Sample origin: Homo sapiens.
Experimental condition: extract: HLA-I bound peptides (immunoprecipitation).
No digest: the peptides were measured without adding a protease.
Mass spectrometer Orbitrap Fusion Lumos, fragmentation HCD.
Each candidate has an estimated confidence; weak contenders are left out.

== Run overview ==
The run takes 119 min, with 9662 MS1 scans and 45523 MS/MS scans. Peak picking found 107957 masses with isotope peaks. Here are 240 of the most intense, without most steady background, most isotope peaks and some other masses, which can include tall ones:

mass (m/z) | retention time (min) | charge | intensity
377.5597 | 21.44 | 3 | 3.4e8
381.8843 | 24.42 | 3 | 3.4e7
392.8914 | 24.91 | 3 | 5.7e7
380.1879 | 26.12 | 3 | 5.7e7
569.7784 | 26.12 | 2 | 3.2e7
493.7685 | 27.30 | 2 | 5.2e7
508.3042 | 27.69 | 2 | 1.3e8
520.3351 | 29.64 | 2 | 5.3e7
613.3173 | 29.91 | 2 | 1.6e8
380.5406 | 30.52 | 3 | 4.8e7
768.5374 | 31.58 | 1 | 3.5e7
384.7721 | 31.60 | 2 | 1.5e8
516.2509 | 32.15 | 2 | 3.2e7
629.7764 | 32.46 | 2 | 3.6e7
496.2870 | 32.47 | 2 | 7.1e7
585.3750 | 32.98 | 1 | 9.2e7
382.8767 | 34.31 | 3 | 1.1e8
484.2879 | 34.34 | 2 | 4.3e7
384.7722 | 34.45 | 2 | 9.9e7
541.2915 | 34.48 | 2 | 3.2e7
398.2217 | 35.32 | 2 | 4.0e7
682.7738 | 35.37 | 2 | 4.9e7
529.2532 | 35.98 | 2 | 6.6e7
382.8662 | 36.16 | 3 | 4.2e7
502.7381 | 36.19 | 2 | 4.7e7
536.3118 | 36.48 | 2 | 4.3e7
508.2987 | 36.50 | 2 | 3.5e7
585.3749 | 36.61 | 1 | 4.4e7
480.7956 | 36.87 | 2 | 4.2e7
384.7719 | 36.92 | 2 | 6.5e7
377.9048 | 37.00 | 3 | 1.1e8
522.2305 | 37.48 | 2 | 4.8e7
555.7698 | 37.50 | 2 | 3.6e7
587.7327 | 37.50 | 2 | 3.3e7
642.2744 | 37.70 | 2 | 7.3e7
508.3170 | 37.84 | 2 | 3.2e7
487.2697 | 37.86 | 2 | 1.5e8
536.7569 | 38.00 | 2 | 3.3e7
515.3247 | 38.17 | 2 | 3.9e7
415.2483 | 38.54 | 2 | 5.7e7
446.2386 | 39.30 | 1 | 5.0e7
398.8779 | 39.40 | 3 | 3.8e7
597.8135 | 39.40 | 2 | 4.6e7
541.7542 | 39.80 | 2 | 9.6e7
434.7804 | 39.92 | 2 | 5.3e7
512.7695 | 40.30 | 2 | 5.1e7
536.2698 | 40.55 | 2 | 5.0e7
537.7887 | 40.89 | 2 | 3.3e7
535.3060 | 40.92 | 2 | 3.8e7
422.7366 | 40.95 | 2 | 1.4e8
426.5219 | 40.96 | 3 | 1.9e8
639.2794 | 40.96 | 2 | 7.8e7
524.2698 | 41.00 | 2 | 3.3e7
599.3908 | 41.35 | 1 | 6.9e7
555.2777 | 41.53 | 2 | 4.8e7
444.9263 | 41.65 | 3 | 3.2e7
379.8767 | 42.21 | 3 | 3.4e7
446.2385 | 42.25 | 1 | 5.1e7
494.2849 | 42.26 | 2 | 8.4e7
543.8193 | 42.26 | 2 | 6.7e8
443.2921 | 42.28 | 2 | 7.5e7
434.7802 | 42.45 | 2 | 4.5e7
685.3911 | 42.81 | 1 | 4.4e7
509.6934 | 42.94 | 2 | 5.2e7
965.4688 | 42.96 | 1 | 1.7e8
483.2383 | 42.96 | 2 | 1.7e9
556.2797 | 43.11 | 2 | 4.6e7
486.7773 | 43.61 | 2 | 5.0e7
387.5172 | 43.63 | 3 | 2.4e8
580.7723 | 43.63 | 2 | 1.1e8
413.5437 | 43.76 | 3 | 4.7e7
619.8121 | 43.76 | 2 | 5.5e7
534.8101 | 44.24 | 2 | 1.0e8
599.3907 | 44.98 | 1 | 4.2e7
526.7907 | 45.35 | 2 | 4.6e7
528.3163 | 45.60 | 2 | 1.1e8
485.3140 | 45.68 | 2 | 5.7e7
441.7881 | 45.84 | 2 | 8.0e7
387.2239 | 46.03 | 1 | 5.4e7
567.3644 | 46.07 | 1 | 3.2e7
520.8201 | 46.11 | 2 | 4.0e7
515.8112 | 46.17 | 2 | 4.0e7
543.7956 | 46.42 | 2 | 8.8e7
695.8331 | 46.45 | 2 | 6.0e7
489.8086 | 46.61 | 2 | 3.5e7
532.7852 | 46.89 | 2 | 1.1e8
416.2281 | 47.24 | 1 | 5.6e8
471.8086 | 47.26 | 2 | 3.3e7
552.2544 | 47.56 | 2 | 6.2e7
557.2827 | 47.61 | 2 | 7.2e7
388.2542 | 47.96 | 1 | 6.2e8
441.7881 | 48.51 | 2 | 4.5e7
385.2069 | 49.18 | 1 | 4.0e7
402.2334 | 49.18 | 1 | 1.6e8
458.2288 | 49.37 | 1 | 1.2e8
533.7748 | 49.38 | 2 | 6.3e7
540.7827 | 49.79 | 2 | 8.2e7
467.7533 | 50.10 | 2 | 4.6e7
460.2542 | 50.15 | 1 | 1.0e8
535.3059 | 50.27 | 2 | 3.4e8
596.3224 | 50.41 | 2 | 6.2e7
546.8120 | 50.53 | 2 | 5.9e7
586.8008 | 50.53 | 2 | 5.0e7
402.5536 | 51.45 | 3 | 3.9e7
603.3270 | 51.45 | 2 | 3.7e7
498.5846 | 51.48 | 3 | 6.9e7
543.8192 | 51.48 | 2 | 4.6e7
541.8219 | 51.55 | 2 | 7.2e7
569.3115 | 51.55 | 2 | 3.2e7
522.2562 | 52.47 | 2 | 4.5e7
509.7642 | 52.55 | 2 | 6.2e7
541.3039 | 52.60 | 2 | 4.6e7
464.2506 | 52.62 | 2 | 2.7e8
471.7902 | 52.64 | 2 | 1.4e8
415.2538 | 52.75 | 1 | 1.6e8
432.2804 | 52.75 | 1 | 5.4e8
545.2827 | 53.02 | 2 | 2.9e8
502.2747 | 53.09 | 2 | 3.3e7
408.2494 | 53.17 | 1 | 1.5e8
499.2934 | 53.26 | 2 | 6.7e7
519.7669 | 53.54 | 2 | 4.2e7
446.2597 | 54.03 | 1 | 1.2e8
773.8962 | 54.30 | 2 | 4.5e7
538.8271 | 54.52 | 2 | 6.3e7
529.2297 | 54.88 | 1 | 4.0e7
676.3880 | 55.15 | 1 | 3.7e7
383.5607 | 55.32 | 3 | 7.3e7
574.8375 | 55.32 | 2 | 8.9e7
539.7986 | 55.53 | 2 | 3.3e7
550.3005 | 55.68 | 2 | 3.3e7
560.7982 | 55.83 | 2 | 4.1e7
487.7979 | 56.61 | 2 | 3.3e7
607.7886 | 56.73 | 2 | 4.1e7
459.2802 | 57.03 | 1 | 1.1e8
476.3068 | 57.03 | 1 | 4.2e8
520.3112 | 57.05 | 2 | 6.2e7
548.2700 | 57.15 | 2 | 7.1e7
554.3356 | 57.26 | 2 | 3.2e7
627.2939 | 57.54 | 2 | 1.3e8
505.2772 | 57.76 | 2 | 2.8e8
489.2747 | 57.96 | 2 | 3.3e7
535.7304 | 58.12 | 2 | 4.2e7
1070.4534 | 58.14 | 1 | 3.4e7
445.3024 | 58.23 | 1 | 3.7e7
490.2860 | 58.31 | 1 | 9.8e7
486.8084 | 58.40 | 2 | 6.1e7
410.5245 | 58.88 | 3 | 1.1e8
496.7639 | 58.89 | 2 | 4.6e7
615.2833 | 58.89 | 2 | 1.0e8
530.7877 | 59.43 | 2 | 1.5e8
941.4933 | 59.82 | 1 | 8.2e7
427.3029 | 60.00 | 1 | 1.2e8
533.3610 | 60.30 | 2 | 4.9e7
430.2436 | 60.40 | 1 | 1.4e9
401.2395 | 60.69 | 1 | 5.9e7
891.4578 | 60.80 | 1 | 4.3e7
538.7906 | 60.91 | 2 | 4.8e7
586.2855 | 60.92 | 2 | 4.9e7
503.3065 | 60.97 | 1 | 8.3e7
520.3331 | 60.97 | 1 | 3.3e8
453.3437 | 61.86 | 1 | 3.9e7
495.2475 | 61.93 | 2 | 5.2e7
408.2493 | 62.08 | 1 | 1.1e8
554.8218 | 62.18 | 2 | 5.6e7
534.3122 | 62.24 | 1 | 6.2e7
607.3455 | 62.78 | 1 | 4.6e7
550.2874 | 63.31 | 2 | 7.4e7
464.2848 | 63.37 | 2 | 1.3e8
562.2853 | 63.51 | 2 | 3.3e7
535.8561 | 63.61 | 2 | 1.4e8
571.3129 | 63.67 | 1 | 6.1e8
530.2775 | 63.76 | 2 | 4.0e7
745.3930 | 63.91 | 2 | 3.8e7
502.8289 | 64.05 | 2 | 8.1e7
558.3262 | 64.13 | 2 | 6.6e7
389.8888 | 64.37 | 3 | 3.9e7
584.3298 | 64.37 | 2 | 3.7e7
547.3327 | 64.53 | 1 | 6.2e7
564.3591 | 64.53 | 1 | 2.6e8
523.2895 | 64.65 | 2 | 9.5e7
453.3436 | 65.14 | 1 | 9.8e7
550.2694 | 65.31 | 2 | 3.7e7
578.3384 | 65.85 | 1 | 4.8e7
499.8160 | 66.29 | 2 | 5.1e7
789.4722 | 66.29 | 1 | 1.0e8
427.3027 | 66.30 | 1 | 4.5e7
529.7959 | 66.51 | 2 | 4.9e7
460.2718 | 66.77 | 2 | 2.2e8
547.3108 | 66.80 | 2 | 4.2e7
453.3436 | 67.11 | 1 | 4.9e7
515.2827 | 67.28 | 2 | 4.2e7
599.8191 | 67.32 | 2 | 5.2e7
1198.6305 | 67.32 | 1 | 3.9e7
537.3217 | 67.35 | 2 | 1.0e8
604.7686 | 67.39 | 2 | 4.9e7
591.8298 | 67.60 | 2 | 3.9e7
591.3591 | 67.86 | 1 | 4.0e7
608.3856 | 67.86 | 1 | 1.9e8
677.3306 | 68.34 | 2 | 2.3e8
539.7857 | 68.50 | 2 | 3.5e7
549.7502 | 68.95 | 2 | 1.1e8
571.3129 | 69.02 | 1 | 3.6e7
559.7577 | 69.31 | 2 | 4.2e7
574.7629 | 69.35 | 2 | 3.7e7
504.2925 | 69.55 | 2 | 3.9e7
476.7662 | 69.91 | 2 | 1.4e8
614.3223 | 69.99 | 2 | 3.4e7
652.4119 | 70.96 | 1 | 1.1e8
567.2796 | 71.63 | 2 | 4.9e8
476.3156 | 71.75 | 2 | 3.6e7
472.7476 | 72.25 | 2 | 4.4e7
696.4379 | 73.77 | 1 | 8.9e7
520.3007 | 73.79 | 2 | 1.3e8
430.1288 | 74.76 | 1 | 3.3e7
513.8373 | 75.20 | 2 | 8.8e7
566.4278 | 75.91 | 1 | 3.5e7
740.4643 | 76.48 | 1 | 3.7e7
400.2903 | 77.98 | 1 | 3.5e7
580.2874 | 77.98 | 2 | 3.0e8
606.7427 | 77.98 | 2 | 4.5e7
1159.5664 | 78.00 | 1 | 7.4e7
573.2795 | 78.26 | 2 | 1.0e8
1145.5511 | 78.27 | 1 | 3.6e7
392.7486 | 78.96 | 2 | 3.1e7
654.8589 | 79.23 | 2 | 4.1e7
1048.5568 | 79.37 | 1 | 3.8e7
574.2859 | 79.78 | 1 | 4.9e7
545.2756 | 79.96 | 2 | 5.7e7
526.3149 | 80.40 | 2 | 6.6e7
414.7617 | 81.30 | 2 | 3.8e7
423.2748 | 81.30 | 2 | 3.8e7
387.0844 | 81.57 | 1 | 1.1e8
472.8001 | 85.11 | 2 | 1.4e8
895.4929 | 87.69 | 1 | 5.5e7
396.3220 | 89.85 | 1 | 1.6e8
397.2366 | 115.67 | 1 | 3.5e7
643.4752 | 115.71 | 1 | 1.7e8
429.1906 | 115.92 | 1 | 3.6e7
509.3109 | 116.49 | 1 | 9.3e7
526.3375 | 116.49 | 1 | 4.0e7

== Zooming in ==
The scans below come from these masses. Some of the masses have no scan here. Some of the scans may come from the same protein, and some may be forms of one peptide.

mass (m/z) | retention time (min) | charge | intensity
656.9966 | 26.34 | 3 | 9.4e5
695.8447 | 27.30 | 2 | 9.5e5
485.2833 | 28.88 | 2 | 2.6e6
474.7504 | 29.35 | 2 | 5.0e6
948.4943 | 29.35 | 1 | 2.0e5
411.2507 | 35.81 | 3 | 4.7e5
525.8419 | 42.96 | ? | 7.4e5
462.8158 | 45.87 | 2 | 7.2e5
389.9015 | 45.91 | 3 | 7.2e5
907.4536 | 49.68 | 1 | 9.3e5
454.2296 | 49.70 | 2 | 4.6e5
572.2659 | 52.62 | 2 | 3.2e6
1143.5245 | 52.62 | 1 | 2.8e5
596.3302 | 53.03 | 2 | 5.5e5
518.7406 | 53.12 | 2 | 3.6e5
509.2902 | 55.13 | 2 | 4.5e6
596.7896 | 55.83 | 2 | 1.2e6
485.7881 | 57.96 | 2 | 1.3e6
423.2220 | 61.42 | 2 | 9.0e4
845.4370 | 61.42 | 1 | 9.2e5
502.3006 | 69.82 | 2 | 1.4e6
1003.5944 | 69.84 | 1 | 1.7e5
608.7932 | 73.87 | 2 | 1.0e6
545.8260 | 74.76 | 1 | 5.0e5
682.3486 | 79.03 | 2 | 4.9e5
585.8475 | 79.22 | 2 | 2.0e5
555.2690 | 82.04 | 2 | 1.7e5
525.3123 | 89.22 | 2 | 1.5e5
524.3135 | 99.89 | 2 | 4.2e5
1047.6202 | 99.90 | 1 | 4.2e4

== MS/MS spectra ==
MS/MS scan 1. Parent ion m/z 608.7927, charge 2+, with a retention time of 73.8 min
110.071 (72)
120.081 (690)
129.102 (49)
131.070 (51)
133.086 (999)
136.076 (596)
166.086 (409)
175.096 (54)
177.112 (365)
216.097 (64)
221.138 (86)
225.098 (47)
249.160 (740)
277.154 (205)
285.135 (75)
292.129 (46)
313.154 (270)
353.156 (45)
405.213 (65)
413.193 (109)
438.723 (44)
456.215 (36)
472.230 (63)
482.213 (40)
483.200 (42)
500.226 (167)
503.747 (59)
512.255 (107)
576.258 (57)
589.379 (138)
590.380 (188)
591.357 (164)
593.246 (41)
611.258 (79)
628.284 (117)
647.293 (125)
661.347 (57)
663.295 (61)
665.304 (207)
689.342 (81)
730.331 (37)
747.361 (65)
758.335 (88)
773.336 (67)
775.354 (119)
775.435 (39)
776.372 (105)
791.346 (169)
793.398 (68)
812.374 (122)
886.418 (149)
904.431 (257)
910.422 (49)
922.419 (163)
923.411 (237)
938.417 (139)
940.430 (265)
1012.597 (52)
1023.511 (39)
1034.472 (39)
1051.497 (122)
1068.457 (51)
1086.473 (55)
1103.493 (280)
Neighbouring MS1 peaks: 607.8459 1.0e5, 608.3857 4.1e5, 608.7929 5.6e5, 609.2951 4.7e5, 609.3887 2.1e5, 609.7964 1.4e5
Annotation:
* 166.086 = y1 +F
* 313.154 = y2 +F
* 665.304 = y5 +HSQ
* 812.374 = y6 +F
* 940.430 = y7 +Q
* 1103.493 = y8 +Y
* 277.154 = b2 +IY
* 405.213 = b3 +Q
* 689.342 = b5 +FH
* 776.372 = b6 +S
* 904.431 = b7 +Q
* 1051.497 = b8 +F
* 647.293 = y5-H2O
* 922.419 = y7-H2O
* 923.411 = y7-NH3
* 1086.473 = y8-NH3
* 886.418 = b7-H2O
* 1034.472 = b8-NH3
* 249.160 = a2
* 661.347 = a5
* 216.097 = int(SQ)
* 225.098 = int(HS)
* 285.135 = int(FH)
* 292.129 = int(YQ)
* 353.156 = int(HSQ)
* 413.193 = int(QFH)
* 500.226 = int(QFHS)
* 576.258 = int(YQFH)
* 110.071 = H immonium
* 120.081 = F immonium
* 136.076 = Y immonium
Sequence: IYQFHSQFF (99%)
Protein: FYVE, RhoGEF and PH domain-containing protein 2 (FGD2, Q7Z6J4)

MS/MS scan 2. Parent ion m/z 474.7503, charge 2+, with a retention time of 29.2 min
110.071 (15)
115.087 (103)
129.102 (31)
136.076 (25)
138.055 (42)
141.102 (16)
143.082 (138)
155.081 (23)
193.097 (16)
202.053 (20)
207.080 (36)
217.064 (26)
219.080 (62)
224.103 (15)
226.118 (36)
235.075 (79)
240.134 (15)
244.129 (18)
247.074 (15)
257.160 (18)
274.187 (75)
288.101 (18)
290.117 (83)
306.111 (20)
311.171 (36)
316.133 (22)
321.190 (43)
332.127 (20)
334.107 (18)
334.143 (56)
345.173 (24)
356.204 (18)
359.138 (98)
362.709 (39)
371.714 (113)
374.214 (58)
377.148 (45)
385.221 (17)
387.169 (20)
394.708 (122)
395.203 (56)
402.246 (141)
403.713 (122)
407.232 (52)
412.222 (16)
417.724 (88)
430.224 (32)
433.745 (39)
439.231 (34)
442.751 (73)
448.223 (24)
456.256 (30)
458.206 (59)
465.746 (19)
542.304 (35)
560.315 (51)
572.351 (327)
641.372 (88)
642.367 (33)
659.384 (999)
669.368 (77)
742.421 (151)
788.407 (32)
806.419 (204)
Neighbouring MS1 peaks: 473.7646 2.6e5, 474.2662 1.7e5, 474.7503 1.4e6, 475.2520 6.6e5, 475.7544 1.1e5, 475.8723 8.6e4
Annotation:
* 274.187 = y2 +RV
* 402.246 = y3 +Q
* 572.351 = y5 +VA
* 659.384 = y6 +S
* 806.419 = y7 +M[Oxidation]
* 403.713 = y7++
* 439.231 = y8++ +A
* 143.082 = b2 +AA
* 290.117 = b3 +M[Oxidation]
* 377.148 = b4 +S
* 257.160 = y2-NH3
* 385.221 = y3-NH3
* 456.256 = y4-NH3
* 641.372 = y6-H2O
* 321.190 = y6-H2O++
* 742.421 = y7-CH4SO
* 788.407 = y7-H2O
* 371.714 = y7-CH4SO++
* 394.708 = y7-H2O++
* 395.203 = y7-NH3++
* 407.232 = y8-CH4SO++
* 430.224 = y8-H2O++
* 226.118 = b3-CH4SO
* 359.138 = b4-H2O
* 412.222 = b5-CH4SO
* 458.206 = b5-H2O
* 115.087 = a2
* 442.751 = parent-CH4SO++
* 465.746 = parent-H2O++
* 207.080 = int(M[Oxidation]S-CO)
* 217.064 = int(M[Oxidation]S-H2O)
* 219.080 = int(AM[Oxidation])
* 235.075 = int(M[Oxidation]S)
* 288.101 = int(AM[Oxidation]S-H2O)
* 306.111 = int(AM[Oxidation]S)
* 316.133 = int(M[Oxidation]SV-H2O)
* 334.143 = int(M[Oxidation]SV)
* 356.204 = int(AQR)
Sequence: AAM[Oxidation]SVAQRV (99%)
Protein: ATP-dependent RNA helicase DHX15 (DHX15, O43143)

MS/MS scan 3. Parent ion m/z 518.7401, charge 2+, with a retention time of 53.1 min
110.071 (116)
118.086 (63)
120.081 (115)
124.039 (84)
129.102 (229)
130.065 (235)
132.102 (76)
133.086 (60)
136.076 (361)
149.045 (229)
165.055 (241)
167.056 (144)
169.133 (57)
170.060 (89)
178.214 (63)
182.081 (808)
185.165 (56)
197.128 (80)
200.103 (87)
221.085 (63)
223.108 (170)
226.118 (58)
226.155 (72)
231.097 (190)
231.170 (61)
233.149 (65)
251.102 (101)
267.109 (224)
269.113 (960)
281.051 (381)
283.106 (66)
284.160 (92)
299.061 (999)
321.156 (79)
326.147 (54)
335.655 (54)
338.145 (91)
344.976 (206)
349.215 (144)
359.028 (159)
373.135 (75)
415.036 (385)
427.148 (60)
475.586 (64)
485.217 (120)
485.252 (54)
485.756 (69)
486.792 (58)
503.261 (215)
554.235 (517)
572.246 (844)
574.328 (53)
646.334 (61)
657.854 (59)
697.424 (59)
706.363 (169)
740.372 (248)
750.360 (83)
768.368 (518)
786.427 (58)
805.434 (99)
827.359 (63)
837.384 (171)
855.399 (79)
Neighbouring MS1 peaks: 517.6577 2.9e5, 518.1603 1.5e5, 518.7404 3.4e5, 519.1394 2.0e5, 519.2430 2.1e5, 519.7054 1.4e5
Annotation:
* 182.081 = y1 +Y
* 269.113 = y2 +S
* 267.109 = b2 +HE
* 338.145 = b3 +A
* 485.217 = b4 +F
* 572.246 = b5 +S
* 768.368 = b7 +PV
* 855.399 = b8 +S
* 251.102 = y2-H2O
* 554.235 = b5-H2O
* 326.147 = b6-H2O++
* 750.360 = b7-H2O
* 837.384 = b8-H2O
* 740.372 = a7
* 169.133 = int(PV-CO)
* 197.128 = int(PV)
* 284.160 = int(SPV)
* 110.071 = H immonium
* 120.081 = F immonium
* 136.076 = Y immonium
Sequence: HEAFSPVSY (99%)
Protein: Coagulation factor XII (F12, P00748)

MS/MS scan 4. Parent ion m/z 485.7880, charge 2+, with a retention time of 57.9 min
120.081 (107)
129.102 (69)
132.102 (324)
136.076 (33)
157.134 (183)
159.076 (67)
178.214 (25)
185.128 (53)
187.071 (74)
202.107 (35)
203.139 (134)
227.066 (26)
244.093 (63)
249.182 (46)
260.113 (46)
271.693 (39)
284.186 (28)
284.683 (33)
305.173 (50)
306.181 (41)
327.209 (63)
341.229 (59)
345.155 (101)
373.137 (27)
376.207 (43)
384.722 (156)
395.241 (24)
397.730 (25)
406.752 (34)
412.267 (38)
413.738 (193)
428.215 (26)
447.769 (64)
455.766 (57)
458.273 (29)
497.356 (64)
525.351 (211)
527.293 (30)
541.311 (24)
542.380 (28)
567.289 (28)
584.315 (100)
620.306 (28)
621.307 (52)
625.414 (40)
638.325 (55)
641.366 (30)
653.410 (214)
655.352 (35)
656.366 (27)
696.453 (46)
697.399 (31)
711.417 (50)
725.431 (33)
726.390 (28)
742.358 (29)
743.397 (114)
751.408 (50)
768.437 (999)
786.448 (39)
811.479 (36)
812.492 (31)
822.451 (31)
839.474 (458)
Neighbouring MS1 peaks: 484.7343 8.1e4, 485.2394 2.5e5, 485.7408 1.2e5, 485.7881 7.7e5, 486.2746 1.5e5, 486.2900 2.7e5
Annotation:
* 132.102 = y1 +I
* 203.139 = y2 +A
* 786.448 = y7
* 185.128 = b2 +AL
* 341.229 = b3 +R
* 412.267 = b4 +A
* 525.351 = b5 +L
* 653.410 = b6 +Q
* 327.209 = b6++
* 768.437 = b7 +D
* 384.722 = b7++
* 839.474 = b8 +A
* 428.215 = y4-H2O
* 395.241 = b4-NH3
* 751.408 = b7-NH3
* 376.207 = b7-NH3++
* 822.451 = b8-NH3
* 157.134 = a2
* 497.356 = a5
* 625.414 = a6
* 811.479 = a8
* 159.076 = int(DA-CO)
* 187.071 = int(DA)
* 244.093 = int(QD)
Sequence: ALRALQDAI (95%)
Protein: Peroxisomal sarcosine oxidase (PIPOX, Q9P0Z9)

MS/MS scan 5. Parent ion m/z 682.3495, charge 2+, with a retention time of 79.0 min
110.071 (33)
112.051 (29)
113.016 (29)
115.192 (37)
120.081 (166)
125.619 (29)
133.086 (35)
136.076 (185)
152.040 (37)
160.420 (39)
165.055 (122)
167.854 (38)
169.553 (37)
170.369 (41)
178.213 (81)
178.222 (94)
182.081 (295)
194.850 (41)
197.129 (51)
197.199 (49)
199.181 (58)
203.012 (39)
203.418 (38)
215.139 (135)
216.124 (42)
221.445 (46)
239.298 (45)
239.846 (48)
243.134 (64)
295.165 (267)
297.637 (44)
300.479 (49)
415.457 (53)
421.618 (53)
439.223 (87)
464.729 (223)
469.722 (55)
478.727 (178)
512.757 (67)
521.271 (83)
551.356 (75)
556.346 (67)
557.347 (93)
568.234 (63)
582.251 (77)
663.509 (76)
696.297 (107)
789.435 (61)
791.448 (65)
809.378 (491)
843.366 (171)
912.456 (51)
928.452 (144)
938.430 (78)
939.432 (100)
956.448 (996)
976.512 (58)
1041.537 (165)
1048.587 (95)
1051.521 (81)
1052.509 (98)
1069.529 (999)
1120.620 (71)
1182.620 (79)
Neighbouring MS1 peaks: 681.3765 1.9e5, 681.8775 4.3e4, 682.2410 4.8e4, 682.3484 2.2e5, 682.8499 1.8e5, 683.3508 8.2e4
Annotation:
* 182.081 = y1 +Y
* 295.165 = y2 +I
* 215.139 = b2 +LT
* 582.251 = b5 +DDH
* 809.378 = b7 +VQ
* 956.448 = b8 +F
* 478.727 = b8++
* 1069.529 = b9 +L
* 1182.620 = b10 +I
* 197.129 = b2-H2O
* 938.430 = b8-H2O
* 469.722 = b8-H2O++
* 1051.521 = b9-H2O
* 1052.509 = b9-NH3
* 928.452 = a8
* 1041.537 = a9
* 110.071 = H immonium
* 120.081 = F immonium
* 136.076 = Y immonium
Sequence: LTDDHVQFLIY (95%)
Protein: Mitogen-activated protein kinase 14 (MAPK14, Q16539)

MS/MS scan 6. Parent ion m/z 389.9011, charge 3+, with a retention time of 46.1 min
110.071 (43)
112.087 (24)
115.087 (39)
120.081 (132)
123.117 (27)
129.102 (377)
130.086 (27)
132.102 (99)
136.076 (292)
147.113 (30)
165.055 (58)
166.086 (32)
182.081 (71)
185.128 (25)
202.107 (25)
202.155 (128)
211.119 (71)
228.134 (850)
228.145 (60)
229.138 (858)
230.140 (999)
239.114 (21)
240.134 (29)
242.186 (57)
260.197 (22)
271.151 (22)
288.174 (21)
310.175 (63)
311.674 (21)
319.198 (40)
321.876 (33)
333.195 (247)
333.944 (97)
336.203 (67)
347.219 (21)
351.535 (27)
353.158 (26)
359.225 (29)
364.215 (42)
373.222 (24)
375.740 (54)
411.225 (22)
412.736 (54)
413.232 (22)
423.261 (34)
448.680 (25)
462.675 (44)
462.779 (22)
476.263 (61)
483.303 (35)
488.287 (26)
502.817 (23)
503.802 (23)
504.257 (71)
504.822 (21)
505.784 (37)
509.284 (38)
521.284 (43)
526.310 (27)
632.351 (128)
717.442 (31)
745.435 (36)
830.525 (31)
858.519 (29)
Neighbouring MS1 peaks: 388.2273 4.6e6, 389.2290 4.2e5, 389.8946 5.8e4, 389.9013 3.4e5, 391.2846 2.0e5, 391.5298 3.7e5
Annotation:
* 182.081 = y1 +Y
* 310.175 = y2 +K
* 423.261 = y3 +L
* 228.145 = b2 +AR
* 504.257 = b4 +FE
* 632.351 = b5 +K
* 745.435 = b6 +I
* 373.222 = b6++
* 858.519 = b7 +L
* 211.119 = b2-NH3
* 364.215 = b6-H2O++
* 347.219 = a3
* 476.263 = a4
* 717.442 = a6
* 830.525 = a7
* 112.087 = R-NH3 immonium
* 120.081 = F immonium
* 136.076 = Y immonium
Sequence: ARFEKILKY (99%)
Protein: PiggyBac transposable element-derived protein 5 (PGBD5, Q8N414)

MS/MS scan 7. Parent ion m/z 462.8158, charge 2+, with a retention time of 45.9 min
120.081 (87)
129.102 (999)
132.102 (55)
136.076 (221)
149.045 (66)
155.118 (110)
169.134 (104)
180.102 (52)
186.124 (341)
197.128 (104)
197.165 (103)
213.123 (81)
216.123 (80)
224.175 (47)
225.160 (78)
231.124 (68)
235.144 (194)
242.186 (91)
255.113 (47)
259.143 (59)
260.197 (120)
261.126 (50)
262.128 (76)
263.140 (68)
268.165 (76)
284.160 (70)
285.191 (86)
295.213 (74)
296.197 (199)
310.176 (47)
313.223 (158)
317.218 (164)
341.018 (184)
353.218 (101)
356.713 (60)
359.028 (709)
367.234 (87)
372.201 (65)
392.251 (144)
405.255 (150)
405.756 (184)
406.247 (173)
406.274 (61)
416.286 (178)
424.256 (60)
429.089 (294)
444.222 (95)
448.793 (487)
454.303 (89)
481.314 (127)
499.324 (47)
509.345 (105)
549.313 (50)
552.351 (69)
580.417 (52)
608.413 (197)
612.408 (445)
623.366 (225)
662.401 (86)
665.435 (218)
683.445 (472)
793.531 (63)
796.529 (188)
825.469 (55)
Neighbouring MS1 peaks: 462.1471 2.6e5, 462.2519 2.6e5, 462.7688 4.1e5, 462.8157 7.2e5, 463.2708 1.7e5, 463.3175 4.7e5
Annotation:
* 132.102 = y1 +I
* 260.197 = y2 +K
* 317.218 = y3 +G
* 416.286 = y4 +V
* 612.408 = y6 +PV
* 683.445 = y7 +A
* 796.529 = y8 +L
* 242.186 = b2 +KL
* 313.223 = b3 +A
* 509.345 = b5 +PV
* 608.413 = b6 +V
* 665.435 = b7 +G
* 793.531 = b8 +K
* 224.175 = b2-H2O
* 225.160 = b2-NH3
* 295.213 = b3-H2O
* 296.197 = b3-NH3
* 197.128 = b4-NH3++
* 580.417 = a6
* 454.303 = parent-NH3++
* 268.165 = int(APV)
* 285.191 = int(VGK)
* 353.218 = int(PVVG)
* 367.234 = int(APVV)
* 481.314 = int(PVVGK)
Sequence: KLAPVVGKI (99%)
Protein: Peroxisomal sarcosine oxidase (PIPOX, Q9P0Z9)

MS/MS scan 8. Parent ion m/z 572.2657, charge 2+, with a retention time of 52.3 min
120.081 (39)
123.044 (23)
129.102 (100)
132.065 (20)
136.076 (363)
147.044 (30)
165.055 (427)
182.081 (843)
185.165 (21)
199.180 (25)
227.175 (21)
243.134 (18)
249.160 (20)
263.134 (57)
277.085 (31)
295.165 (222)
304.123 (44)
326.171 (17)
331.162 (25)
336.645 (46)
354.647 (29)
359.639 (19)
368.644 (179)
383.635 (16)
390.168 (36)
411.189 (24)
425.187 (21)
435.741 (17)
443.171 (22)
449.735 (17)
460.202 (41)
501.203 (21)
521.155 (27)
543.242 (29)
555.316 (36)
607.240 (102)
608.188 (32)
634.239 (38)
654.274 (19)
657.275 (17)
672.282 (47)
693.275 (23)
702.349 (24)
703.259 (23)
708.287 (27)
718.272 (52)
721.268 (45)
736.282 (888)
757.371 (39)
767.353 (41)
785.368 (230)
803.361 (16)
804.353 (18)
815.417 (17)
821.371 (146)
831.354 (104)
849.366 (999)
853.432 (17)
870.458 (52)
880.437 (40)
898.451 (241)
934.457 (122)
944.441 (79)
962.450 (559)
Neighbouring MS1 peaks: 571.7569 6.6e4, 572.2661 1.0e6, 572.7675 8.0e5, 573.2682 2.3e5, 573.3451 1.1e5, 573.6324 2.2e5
Annotation:
* 182.081 = y1 +Y
* 295.165 = y2 +L
* 331.162 = b3 +KSD
* 460.202 = b4 +E
* 607.240 = b5 +M[Oxidation]
* 304.123 = b5++
* 736.282 = b6 +E
* 368.644 = b6++
* 849.366 = b7 +L
* 425.187 = b7++
* 962.450 = b8 +L
* 543.242 = b5-CH4SO
* 672.282 = b6-CH4SO
* 718.272 = b6-H2O
* 359.639 = b6-H2O++
* 785.368 = b7-CH4SO
* 831.354 = b7-H2O
* 898.451 = b8-CH4SO
* 944.441 = b8-H2O
* 708.287 = a6
* 821.371 = a7
* 934.457 = a8
* 199.180 = int(LL-CO)
* 227.175 = int(LL)
* 243.134 = int(EL)
* 277.085 = int(EM[Oxidation])
* 390.168 = int(M[Oxidation]EL)
* 521.155 = int(DEM[Oxidation]E)
* 136.076 = Y immonium
Sequence: KSDEM[Oxidation]ELLY (99%)
Protein: Bromodomain-containing protein 9 (BRD9, Q9H8M2)

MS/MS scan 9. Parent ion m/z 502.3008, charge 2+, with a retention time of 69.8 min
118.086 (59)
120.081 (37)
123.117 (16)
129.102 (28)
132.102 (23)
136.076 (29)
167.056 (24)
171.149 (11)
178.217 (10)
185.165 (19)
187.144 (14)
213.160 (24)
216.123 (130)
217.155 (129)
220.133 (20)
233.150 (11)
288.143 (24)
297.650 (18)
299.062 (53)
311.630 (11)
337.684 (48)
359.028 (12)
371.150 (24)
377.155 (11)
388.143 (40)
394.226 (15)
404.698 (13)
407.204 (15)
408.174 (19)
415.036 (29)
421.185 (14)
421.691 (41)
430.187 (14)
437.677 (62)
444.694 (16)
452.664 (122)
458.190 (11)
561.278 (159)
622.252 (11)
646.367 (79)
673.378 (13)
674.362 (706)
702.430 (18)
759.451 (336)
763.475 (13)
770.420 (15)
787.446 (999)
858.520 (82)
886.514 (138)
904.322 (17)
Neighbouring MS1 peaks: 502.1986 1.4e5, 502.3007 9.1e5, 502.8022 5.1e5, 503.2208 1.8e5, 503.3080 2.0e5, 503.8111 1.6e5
Annotation:
* 118.086 = y1 +V
* 217.155 = y2 +V
* 407.204 = b3 +RSY
* 561.278 = b5 +PG
* 674.362 = b6 +L
* 337.684 = b6++
* 787.446 = b7 +L
* 394.226 = b7++
* 886.514 = b8 +V
* 770.420 = b7-NH3
* 646.367 = a6
* 759.451 = a7
* 858.520 = a8
* 185.165 = int(LV-CO)
* 213.160 = int(LV)
* 136.076 = Y immonium
Sequence: RSYPGLLVV (99%)
Protein: Myotubularin-related protein 13 (SBF2, Q86WG5)

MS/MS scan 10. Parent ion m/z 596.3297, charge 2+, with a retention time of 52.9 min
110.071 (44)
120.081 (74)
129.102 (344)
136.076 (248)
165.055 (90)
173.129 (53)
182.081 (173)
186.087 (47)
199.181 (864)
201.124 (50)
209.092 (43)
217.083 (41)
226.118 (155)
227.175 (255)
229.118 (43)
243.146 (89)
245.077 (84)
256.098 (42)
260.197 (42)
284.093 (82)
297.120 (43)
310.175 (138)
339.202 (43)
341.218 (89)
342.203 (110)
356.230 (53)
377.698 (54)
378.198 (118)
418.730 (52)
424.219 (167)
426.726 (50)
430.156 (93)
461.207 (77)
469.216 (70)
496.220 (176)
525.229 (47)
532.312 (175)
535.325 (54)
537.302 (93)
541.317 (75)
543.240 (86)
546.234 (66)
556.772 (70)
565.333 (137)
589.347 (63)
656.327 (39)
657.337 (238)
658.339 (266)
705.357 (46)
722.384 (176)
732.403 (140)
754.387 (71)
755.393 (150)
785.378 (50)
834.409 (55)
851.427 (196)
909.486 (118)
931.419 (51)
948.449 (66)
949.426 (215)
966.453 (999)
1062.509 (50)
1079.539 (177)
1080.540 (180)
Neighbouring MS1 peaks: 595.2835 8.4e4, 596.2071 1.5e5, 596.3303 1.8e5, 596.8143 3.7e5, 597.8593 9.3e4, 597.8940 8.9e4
Annotation: nothing assigned
Sequence: none found

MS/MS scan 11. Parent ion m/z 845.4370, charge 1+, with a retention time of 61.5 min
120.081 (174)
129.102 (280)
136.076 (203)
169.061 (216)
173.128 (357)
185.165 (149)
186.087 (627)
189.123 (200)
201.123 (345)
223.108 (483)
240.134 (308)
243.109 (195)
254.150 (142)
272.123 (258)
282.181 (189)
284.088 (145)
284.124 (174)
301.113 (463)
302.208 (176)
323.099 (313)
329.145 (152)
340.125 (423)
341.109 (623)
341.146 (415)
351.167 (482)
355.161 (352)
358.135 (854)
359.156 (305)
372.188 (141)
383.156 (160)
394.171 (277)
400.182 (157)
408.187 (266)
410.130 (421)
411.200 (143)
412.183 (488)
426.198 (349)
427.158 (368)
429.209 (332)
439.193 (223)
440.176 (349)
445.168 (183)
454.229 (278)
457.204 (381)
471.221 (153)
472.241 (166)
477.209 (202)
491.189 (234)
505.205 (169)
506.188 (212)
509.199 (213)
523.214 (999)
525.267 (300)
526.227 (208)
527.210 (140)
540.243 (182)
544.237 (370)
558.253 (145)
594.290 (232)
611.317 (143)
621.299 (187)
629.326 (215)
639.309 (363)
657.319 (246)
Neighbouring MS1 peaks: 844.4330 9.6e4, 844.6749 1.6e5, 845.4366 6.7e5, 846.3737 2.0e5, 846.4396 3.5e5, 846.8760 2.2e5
Annotation:
* 189.123 = y2 +GI
* 302.208 = y3 +I
* 186.087 = b2 +GQ
* 243.109 = b3 +G
* 358.135 = b4 +D
* 457.204 = b5 +V
* 544.237 = b6 +S
* 657.319 = b7 +I
* 340.125 = b4-H2O
* 341.109 = b4-NH3
* 439.193 = b5-H2O
* 440.176 = b5-NH3
* 526.227 = b6-H2O
* 527.210 = b6-NH3
* 639.309 = b7-H2O
* 429.209 = a5
* 629.326 = a7
* 272.123 = int(GDV)
* 301.113 = int(QGD)
* 359.156 = int(GDVS)
* 400.182 = int(QGDV)
Sequence: GQGDVSIGI (99%)
Protein: Filamin-A (FLNA, P21333) (or a close relative)

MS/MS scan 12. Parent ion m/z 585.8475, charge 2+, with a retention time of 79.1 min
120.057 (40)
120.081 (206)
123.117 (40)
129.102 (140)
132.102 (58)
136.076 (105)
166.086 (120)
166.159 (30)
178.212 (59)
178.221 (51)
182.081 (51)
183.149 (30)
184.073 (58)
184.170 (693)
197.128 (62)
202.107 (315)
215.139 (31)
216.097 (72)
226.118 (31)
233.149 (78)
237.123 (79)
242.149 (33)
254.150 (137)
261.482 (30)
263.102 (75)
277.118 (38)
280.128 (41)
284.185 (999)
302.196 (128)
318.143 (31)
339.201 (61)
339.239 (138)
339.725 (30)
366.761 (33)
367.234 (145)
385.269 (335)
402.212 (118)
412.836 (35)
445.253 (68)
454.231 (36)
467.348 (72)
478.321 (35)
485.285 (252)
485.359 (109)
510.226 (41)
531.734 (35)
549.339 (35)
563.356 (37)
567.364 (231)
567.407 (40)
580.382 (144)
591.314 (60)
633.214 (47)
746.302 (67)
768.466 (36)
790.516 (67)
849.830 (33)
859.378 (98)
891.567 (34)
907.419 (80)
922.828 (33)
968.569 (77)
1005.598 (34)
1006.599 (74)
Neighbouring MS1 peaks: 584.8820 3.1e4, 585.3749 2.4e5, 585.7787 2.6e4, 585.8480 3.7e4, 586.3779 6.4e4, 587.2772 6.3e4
Annotation:
* 166.086 = y1 +F
* 280.128 = y2 +N
* 591.314 = y5 +PIT
* 339.239 = b3 +KLP
* 580.382 = b5 +QL
* 790.516 = b7 +PI
* 891.567 = b8 +T
* 1005.598 = b9 +N
* 263.102 = y2-NH3
* 563.356 = b5-NH3
* 120.081 = F immonium
Sequence: KLPQLPITNF (90%)
Protein: Filamin-A (FLNA, P21333)

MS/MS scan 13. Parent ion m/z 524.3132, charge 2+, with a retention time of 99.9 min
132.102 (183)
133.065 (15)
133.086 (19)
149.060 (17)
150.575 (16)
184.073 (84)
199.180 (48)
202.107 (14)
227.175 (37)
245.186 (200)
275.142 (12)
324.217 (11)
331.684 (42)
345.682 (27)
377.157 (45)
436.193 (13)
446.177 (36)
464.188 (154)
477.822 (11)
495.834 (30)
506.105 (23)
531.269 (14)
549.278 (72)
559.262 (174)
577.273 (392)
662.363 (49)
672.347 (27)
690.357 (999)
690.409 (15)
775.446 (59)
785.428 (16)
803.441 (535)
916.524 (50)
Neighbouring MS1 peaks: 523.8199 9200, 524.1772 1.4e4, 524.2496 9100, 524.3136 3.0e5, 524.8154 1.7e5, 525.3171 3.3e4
Annotation:
* 132.102 = y1 +L
* 245.186 = y2 +L
* 377.157 = b3 +[Gln->pyro-Glu]-QQH
* 464.188 = b4 +S
* 577.273 = b5 +I
* 690.357 = b6 +L
* 345.682 = b6++
* 803.441 = b7 +L
* 916.524 = b8 +L
* 227.175 = y2-H2O
* 446.177 = b4-H2O
* 559.262 = b5-H2O
* 672.347 = b6-H2O
* 785.428 = b7-H2O
* 436.193 = a4
* 549.278 = a5
* 662.363 = a6
* 775.446 = a7
Sequence: [Gln->pyro-Glu]-QQHSILLLL (99%)
Protein: General transcription factor 3C polypeptide 1 (GTF3C1, Q12789)

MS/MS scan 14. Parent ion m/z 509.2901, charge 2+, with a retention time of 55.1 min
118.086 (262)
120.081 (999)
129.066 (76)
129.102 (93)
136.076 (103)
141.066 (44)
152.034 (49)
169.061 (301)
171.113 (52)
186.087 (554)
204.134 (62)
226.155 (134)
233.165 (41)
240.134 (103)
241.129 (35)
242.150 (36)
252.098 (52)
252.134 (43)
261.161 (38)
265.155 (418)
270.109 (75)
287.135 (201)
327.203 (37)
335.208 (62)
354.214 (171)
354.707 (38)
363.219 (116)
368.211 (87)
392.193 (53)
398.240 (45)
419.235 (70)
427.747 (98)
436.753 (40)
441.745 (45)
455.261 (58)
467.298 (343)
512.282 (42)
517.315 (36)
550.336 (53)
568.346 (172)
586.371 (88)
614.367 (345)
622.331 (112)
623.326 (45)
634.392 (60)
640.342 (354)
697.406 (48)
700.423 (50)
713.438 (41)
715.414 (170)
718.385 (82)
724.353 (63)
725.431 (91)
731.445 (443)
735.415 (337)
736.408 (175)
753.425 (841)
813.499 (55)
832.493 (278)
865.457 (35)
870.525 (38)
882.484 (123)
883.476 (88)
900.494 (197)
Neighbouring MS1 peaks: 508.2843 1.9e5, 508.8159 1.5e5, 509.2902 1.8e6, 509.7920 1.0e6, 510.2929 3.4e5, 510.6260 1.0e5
Annotation:
* 118.086 = y1 +V
* 265.155 = y2 +F
* 634.392 = y5 +KQL
* 731.445 = y6 +P
* 832.493 = y7 +T
* 186.087 = b2 +GQ
* 287.135 = b3 +T
* 512.282 = b5 +PK
* 640.342 = b6 +Q
* 753.425 = b7 +L
* 900.494 = b8 +F
* 169.061 = b2-NH3
* 270.109 = b3-NH3
* 622.331 = b6-H2O
* 735.415 = b7-H2O
* 368.211 = b7-H2O++
* 882.484 = b8-H2O
* 441.745 = b8-H2O++
* 725.431 = a7
* 226.155 = int(PK)
* 233.165 = int(LF-CO)
* 242.150 = int(QL)
* 261.161 = int(LF)
* 327.203 = int(TPK)
* 354.214 = int(PKQ)
* 455.261 = int(QTPK)
* 467.298 = int(PKQL)
* 517.315 = int(KQLF)
* 614.367 = int(PKQLF)
* 120.081 = F immonium
Sequence: GQTPKQLFV (99%)
Protein: Protein FAN (NSMAF, Q92636)

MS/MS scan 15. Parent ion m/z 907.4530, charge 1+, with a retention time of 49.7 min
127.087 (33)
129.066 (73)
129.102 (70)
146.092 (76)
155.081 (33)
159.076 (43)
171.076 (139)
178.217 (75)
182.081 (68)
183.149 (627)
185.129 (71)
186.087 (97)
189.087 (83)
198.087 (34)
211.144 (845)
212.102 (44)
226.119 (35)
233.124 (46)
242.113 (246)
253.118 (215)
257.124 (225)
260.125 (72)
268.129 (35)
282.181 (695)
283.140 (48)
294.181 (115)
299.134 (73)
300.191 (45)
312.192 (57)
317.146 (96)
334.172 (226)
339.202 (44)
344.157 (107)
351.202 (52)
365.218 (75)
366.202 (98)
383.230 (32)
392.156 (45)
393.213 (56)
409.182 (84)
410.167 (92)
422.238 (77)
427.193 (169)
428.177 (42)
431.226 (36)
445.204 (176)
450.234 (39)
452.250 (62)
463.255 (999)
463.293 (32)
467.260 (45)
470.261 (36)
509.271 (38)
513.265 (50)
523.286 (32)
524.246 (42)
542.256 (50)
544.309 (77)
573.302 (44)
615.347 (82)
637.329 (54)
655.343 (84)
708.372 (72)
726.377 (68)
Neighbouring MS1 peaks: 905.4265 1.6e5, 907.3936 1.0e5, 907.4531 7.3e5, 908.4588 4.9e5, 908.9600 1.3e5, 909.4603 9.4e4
Annotation:
* 182.081 = y1 +Y
* 253.118 = y2 +A
* 366.202 = y3 +L
* 463.255 = y4 +P
* 189.087 = b2 +TS
* 260.125 = b3 +A
* 317.146 = b4 +G
* 445.204 = b5 +Q
* 542.256 = b6 +P
* 655.343 = b7 +L
* 726.377 = b8 +A
* 299.134 = b4-H2O
* 427.193 = b5-H2O
* 428.177 = b5-NH3
* 524.246 = b6-H2O
* 637.329 = b7-H2O
* 708.372 = b8-H2O
* 257.124 = int(AGQ)
* 282.181 = int(PLA)
* 283.140 = int(GQP)
* 339.202 = int(QPL)
* 344.157 = int(SAGQ)
Sequence: TSAGQPLAY (99%)
Protein: Protein EVI2B (EVI2B, P34910)

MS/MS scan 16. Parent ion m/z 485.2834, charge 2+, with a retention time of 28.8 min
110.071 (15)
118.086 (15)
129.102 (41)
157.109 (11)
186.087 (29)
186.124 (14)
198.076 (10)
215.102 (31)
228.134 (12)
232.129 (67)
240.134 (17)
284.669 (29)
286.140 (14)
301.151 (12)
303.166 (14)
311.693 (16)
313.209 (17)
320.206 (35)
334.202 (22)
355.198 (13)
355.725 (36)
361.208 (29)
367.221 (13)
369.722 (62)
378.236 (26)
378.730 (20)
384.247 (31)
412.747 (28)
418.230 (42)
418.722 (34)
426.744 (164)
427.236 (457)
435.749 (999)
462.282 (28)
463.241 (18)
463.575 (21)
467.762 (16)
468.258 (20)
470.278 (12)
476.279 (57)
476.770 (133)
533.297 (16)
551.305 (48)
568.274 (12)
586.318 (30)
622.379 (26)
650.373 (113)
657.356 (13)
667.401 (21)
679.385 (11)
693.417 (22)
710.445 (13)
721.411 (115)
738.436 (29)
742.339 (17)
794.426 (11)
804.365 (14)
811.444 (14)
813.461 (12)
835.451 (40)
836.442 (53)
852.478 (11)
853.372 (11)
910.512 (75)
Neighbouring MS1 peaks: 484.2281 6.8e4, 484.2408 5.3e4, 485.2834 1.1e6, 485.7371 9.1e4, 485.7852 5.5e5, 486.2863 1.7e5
Annotation:
* 118.086 = y1 +V
* 232.129 = y2 +N
* 303.166 = y3 +A
* 586.318 = y6 +PSV
* 657.356 = y7 +A
* 813.461 = y8 +R
* 313.209 = b2 +RR
* 384.247 = b3 +A
* 284.669 = b5++ +PS
* 667.401 = b6 +V
* 334.202 = b6++
* 738.436 = b7 +A
* 369.722 = b7++
* 852.478 = b8 +N
* 426.744 = b8++
* 215.102 = y2-NH3
* 286.140 = y3-NH3
* 367.221 = b3-NH3
* 551.305 = b5-NH3
* 650.373 = b6-NH3
* 721.411 = b7-NH3
* 361.208 = b7-NH3++
* 835.451 = b8-NH3
* 418.230 = b8-NH3++
* 710.445 = a7
* 476.279 = parent-H2O++
* 476.770 = parent-NH3++
* 355.198 = int(APSV)
Sequence: RRAPSVANV (99%)
Protein: Filamin-A (FLNA, P21333)

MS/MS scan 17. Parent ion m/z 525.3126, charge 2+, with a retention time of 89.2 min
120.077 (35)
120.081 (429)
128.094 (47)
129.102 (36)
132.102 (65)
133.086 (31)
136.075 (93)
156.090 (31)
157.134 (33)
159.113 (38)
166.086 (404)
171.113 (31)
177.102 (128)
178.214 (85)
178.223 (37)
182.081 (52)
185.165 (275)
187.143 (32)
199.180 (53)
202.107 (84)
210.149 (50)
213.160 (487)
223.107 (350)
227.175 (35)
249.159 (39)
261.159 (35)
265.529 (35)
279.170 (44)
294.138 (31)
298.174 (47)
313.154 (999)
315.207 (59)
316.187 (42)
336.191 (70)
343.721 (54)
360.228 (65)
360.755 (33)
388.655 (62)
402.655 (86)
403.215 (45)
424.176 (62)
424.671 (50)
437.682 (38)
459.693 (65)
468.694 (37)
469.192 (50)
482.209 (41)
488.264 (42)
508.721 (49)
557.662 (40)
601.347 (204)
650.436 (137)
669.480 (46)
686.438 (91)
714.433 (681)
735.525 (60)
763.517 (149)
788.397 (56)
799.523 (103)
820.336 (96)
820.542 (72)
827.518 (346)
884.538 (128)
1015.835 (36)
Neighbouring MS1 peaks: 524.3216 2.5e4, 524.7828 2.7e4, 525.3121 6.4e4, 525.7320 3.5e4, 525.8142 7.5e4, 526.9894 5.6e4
Annotation:
* 166.086 = y1 +F
* 223.107 = y2 +G
* 336.191 = y3 +L
* 488.264 = b4
* 601.347 = b5 +L
* 714.433 = b6 +L
* 827.518 = b7 +L
* 884.538 = b8 +G
* 650.436 = b6-CH4SO
* 763.517 = b7-CH4SO
* 820.542 = b8-CH4SO
* 686.438 = a6
* 799.523 = a7
* 120.081 = F immonium
Sequence: M[Oxidation]RALLLLGF (99%)
Protein: Coagulation factor XII (F12, P00748)

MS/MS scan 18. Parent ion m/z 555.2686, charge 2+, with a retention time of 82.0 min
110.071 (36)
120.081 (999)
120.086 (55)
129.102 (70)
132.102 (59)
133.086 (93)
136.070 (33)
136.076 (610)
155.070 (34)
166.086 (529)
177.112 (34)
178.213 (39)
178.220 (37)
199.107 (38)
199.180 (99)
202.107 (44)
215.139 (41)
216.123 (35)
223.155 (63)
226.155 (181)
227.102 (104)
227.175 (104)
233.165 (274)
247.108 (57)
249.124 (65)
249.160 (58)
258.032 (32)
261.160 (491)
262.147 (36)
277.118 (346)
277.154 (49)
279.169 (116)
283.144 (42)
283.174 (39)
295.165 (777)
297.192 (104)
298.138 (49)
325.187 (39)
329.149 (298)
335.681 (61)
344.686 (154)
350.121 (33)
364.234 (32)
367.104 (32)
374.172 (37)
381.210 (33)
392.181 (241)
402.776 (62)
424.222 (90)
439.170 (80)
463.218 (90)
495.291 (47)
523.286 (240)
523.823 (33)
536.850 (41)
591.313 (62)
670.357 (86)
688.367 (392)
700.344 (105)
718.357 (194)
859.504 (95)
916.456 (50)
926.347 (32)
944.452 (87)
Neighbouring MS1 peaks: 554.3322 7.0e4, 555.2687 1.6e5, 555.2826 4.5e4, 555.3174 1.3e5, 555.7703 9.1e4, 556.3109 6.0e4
Annotation:
* 166.086 = y1 +F
* 392.181 = y3 +PE
* 463.218 = y4 +A
* 591.313 = y5 +K
* 688.367 = y6 +P
* 344.686 = y6++
* 718.357 = b6
* 944.452 = b8 +PE
* 277.118 = y2-H2O
* 374.172 = y3-H2O
* 670.357 = y6-H2O
* 335.681 = y6-H2O++
* 700.344 = b6-H2O
* 247.108 = a2
* 916.456 = a8
* 199.107 = int(PE-CO)
* 226.155 = int(PK)
* 227.102 = int(PE)
* 297.192 = int(PKA)
* 298.138 = int(APE)
* 523.286 = int(PKAPE)
* 120.081 = F immonium
* 136.076 = Y immonium
Sequence: [Gln->pyro-Glu]-QYFPKAPEF (99%)
Protein: Ubiquitin carboxyl-terminal hydrolase 48 (USP48, Q86UV5)

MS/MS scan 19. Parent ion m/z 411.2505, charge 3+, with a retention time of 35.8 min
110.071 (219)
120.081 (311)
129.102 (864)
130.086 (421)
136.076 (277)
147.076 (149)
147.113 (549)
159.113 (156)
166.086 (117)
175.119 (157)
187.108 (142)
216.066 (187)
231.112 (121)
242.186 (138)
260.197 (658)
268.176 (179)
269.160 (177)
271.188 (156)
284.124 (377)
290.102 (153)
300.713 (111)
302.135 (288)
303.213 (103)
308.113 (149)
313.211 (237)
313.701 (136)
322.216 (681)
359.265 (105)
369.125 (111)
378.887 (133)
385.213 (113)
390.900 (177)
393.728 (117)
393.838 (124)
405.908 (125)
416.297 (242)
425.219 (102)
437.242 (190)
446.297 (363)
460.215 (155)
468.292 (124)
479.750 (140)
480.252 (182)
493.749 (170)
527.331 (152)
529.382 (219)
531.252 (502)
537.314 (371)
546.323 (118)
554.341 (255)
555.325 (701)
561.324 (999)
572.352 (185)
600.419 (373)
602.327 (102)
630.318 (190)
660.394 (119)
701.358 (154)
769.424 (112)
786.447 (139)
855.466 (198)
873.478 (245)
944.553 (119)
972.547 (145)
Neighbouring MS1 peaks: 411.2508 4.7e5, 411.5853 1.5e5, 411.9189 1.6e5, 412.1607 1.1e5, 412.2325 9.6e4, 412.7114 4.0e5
Annotation:
* 147.113 = y1 +K
* 260.197 = y2 +L
* 359.265 = y3 +V
* 446.297 = y4 +S
* 561.324 = y5 +D
* 660.394 = y6 +V
* 572.352 = b5
* 786.447 = b7 +VD
* 393.728 = b7++
* 873.478 = b8 +S
* 437.242 = b8++
* 972.547 = b9 +V
* 129.102 = y1-H2O
* 130.086 = y1-NH3
* 242.186 = y2-H2O
* 268.176 = b2-NH3
* 468.292 = b4-NH3
* 554.341 = b5-H2O
* 555.325 = b5-NH3
* 769.424 = b7-NH3
* 385.213 = b7-NH3++
* 855.466 = b8-H2O
* 944.553 = a9
* 284.124 = int(SVD-H2O)
* 302.135 = int(SVD)
Sequence: KRLSSVDSVLK (99%)
Protein: Nck-associated protein 1 (NCKAP1, Q9Y2A7)

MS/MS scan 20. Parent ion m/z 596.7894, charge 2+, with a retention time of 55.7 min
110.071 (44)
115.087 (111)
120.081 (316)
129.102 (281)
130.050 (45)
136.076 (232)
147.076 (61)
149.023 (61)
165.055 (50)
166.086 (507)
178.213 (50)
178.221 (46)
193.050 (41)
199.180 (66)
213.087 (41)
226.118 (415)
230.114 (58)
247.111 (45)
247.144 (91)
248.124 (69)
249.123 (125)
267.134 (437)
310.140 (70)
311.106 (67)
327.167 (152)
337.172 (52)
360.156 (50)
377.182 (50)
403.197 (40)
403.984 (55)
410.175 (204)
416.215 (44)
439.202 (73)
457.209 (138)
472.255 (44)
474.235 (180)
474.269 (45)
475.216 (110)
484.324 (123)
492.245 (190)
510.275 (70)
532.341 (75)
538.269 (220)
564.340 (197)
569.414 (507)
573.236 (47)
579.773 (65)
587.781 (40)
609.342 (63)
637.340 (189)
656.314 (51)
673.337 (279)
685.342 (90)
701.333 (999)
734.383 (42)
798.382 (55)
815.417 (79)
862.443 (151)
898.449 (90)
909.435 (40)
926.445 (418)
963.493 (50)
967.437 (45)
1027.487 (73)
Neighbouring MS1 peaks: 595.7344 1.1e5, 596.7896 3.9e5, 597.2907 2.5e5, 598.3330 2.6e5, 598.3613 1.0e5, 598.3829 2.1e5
Annotation:
* 166.086 = y1 +F
* 267.134 = y2 +T
* 492.245 = y4 +PQ
* 439.202 = b3 +KYM[Oxidation]
* 538.269 = b4 +V
* 701.333 = b5 +Y
* 798.382 = b6 +P
* 926.445 = b7 +Q
* 1027.487 = b8 +T
* 249.123 = y2-H2O
* 377.182 = y3-H2O
* 474.235 = y4-H2O
* 475.216 = y4-NH3
* 474.269 = b4-CH4SO
* 734.383 = b6-CH4SO
* 862.443 = b7-CH4SO
* 963.493 = b8-CH4SO
* 510.275 = a4
* 673.337 = a5
* 898.449 = a7
* 587.781 = parent-H2O++
* 226.118 = int(PQ)
* 230.114 = int(QT)
* 247.111 = int(M[Oxidation]V)
* 311.106 = int(YM[Oxidation])
* 327.167 = int(PQT)
* 410.175 = int(YM[Oxidation]V)
* 573.236 = int(YM[Oxidation]VY)
* 120.081 = F immonium
* 136.076 = Y immonium
Sequence: KYM[Oxidation]VYPQTF (99%)
Protein: Large ribosomal subunit protein mL65 (MRPS30, Q9NP92)

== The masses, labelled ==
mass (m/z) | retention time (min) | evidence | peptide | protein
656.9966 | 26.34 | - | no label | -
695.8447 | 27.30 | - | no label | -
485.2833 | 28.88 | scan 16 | RRAPSVANV | FLNA
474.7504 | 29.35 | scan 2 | AAM[Oxidation]SVAQRV | DHX15
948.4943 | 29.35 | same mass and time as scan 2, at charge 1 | AAM[Oxidation]SVAQRV | DHX15
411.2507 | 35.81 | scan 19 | KRLSSVDSVLK | NCKAP1
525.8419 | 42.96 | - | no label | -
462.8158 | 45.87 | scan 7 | KLAPVVGKI | PIPOX
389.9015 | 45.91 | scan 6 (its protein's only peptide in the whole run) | ARFEKILKY | PGBD5 (rests on one peptide)
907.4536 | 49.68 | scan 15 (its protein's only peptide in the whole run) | TSAGQPLAY | EVI2B (rests on one peptide)
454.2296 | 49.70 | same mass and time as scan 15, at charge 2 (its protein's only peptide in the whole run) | TSAGQPLAY | EVI2B (rests on one peptide)
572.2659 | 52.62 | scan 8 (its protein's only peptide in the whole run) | KSDEM[Oxidation]ELLY | BRD9 (rests on one peptide)
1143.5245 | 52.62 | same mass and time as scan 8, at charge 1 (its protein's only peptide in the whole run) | KSDEM[Oxidation]ELLY | BRD9 (rests on one peptide)
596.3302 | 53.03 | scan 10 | no label | -
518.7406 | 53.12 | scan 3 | HEAFSPVSY | F12
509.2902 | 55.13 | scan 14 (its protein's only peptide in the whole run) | GQTPKQLFV | NSMAF (rests on one peptide)
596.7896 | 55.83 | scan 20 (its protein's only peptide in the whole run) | KYM[Oxidation]VYPQTF | MRPS30 (rests on one peptide)
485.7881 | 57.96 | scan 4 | ALRALQDAI | PIPOX
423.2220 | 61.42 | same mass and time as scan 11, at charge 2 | GQGDVSIGI | FLNA (or a close relative)
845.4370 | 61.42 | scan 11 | GQGDVSIGI | FLNA (or a close relative)
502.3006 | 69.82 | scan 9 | RSYPGLLVV | SBF2
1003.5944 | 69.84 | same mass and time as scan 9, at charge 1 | RSYPGLLVV | SBF2
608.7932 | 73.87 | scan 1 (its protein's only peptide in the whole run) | IYQFHSQFF | FGD2 (rests on one peptide)
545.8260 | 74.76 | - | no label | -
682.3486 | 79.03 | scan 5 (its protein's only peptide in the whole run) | LTDDHVQFLIY | MAPK14 (rests on one peptide)
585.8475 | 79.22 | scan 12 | KLPQLPITNF | FLNA
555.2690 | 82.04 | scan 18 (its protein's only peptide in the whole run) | [Gln->pyro-Glu]-QYFPKAPEF | USP48 (rests on one peptide)
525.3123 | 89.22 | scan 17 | M[Oxidation]RALLLLGF | F12
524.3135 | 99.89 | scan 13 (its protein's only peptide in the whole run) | [Gln->pyro-Glu]-QQHSILLLL | GTF3C1 (rests on one peptide)
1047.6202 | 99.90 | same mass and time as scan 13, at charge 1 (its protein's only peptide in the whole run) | [Gln->pyro-Glu]-QQHSILLLL | GTF3C1 (rests on one peptide)

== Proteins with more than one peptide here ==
- Scans 3 and 17: 2 peptides of Coagulation factor XII (F12, P00748). These scans cover residues 1-9 and 450-458 of its 615 residues.
- Scans 4 and 7: 2 peptides of Peroxisomal sarcosine oxidase (PIPOX, Q9P0Z9). These scans cover residues 154-162 and 352-360 of its 390 residues.
- Scans 11, 12 and 16: 3 peptides of Filamin-A (FLNA, P21333). These scans cover residues 179-188, 800-808 and 2148-2156 of its 2647 residues. 1 of the peptides could also come from a close relative.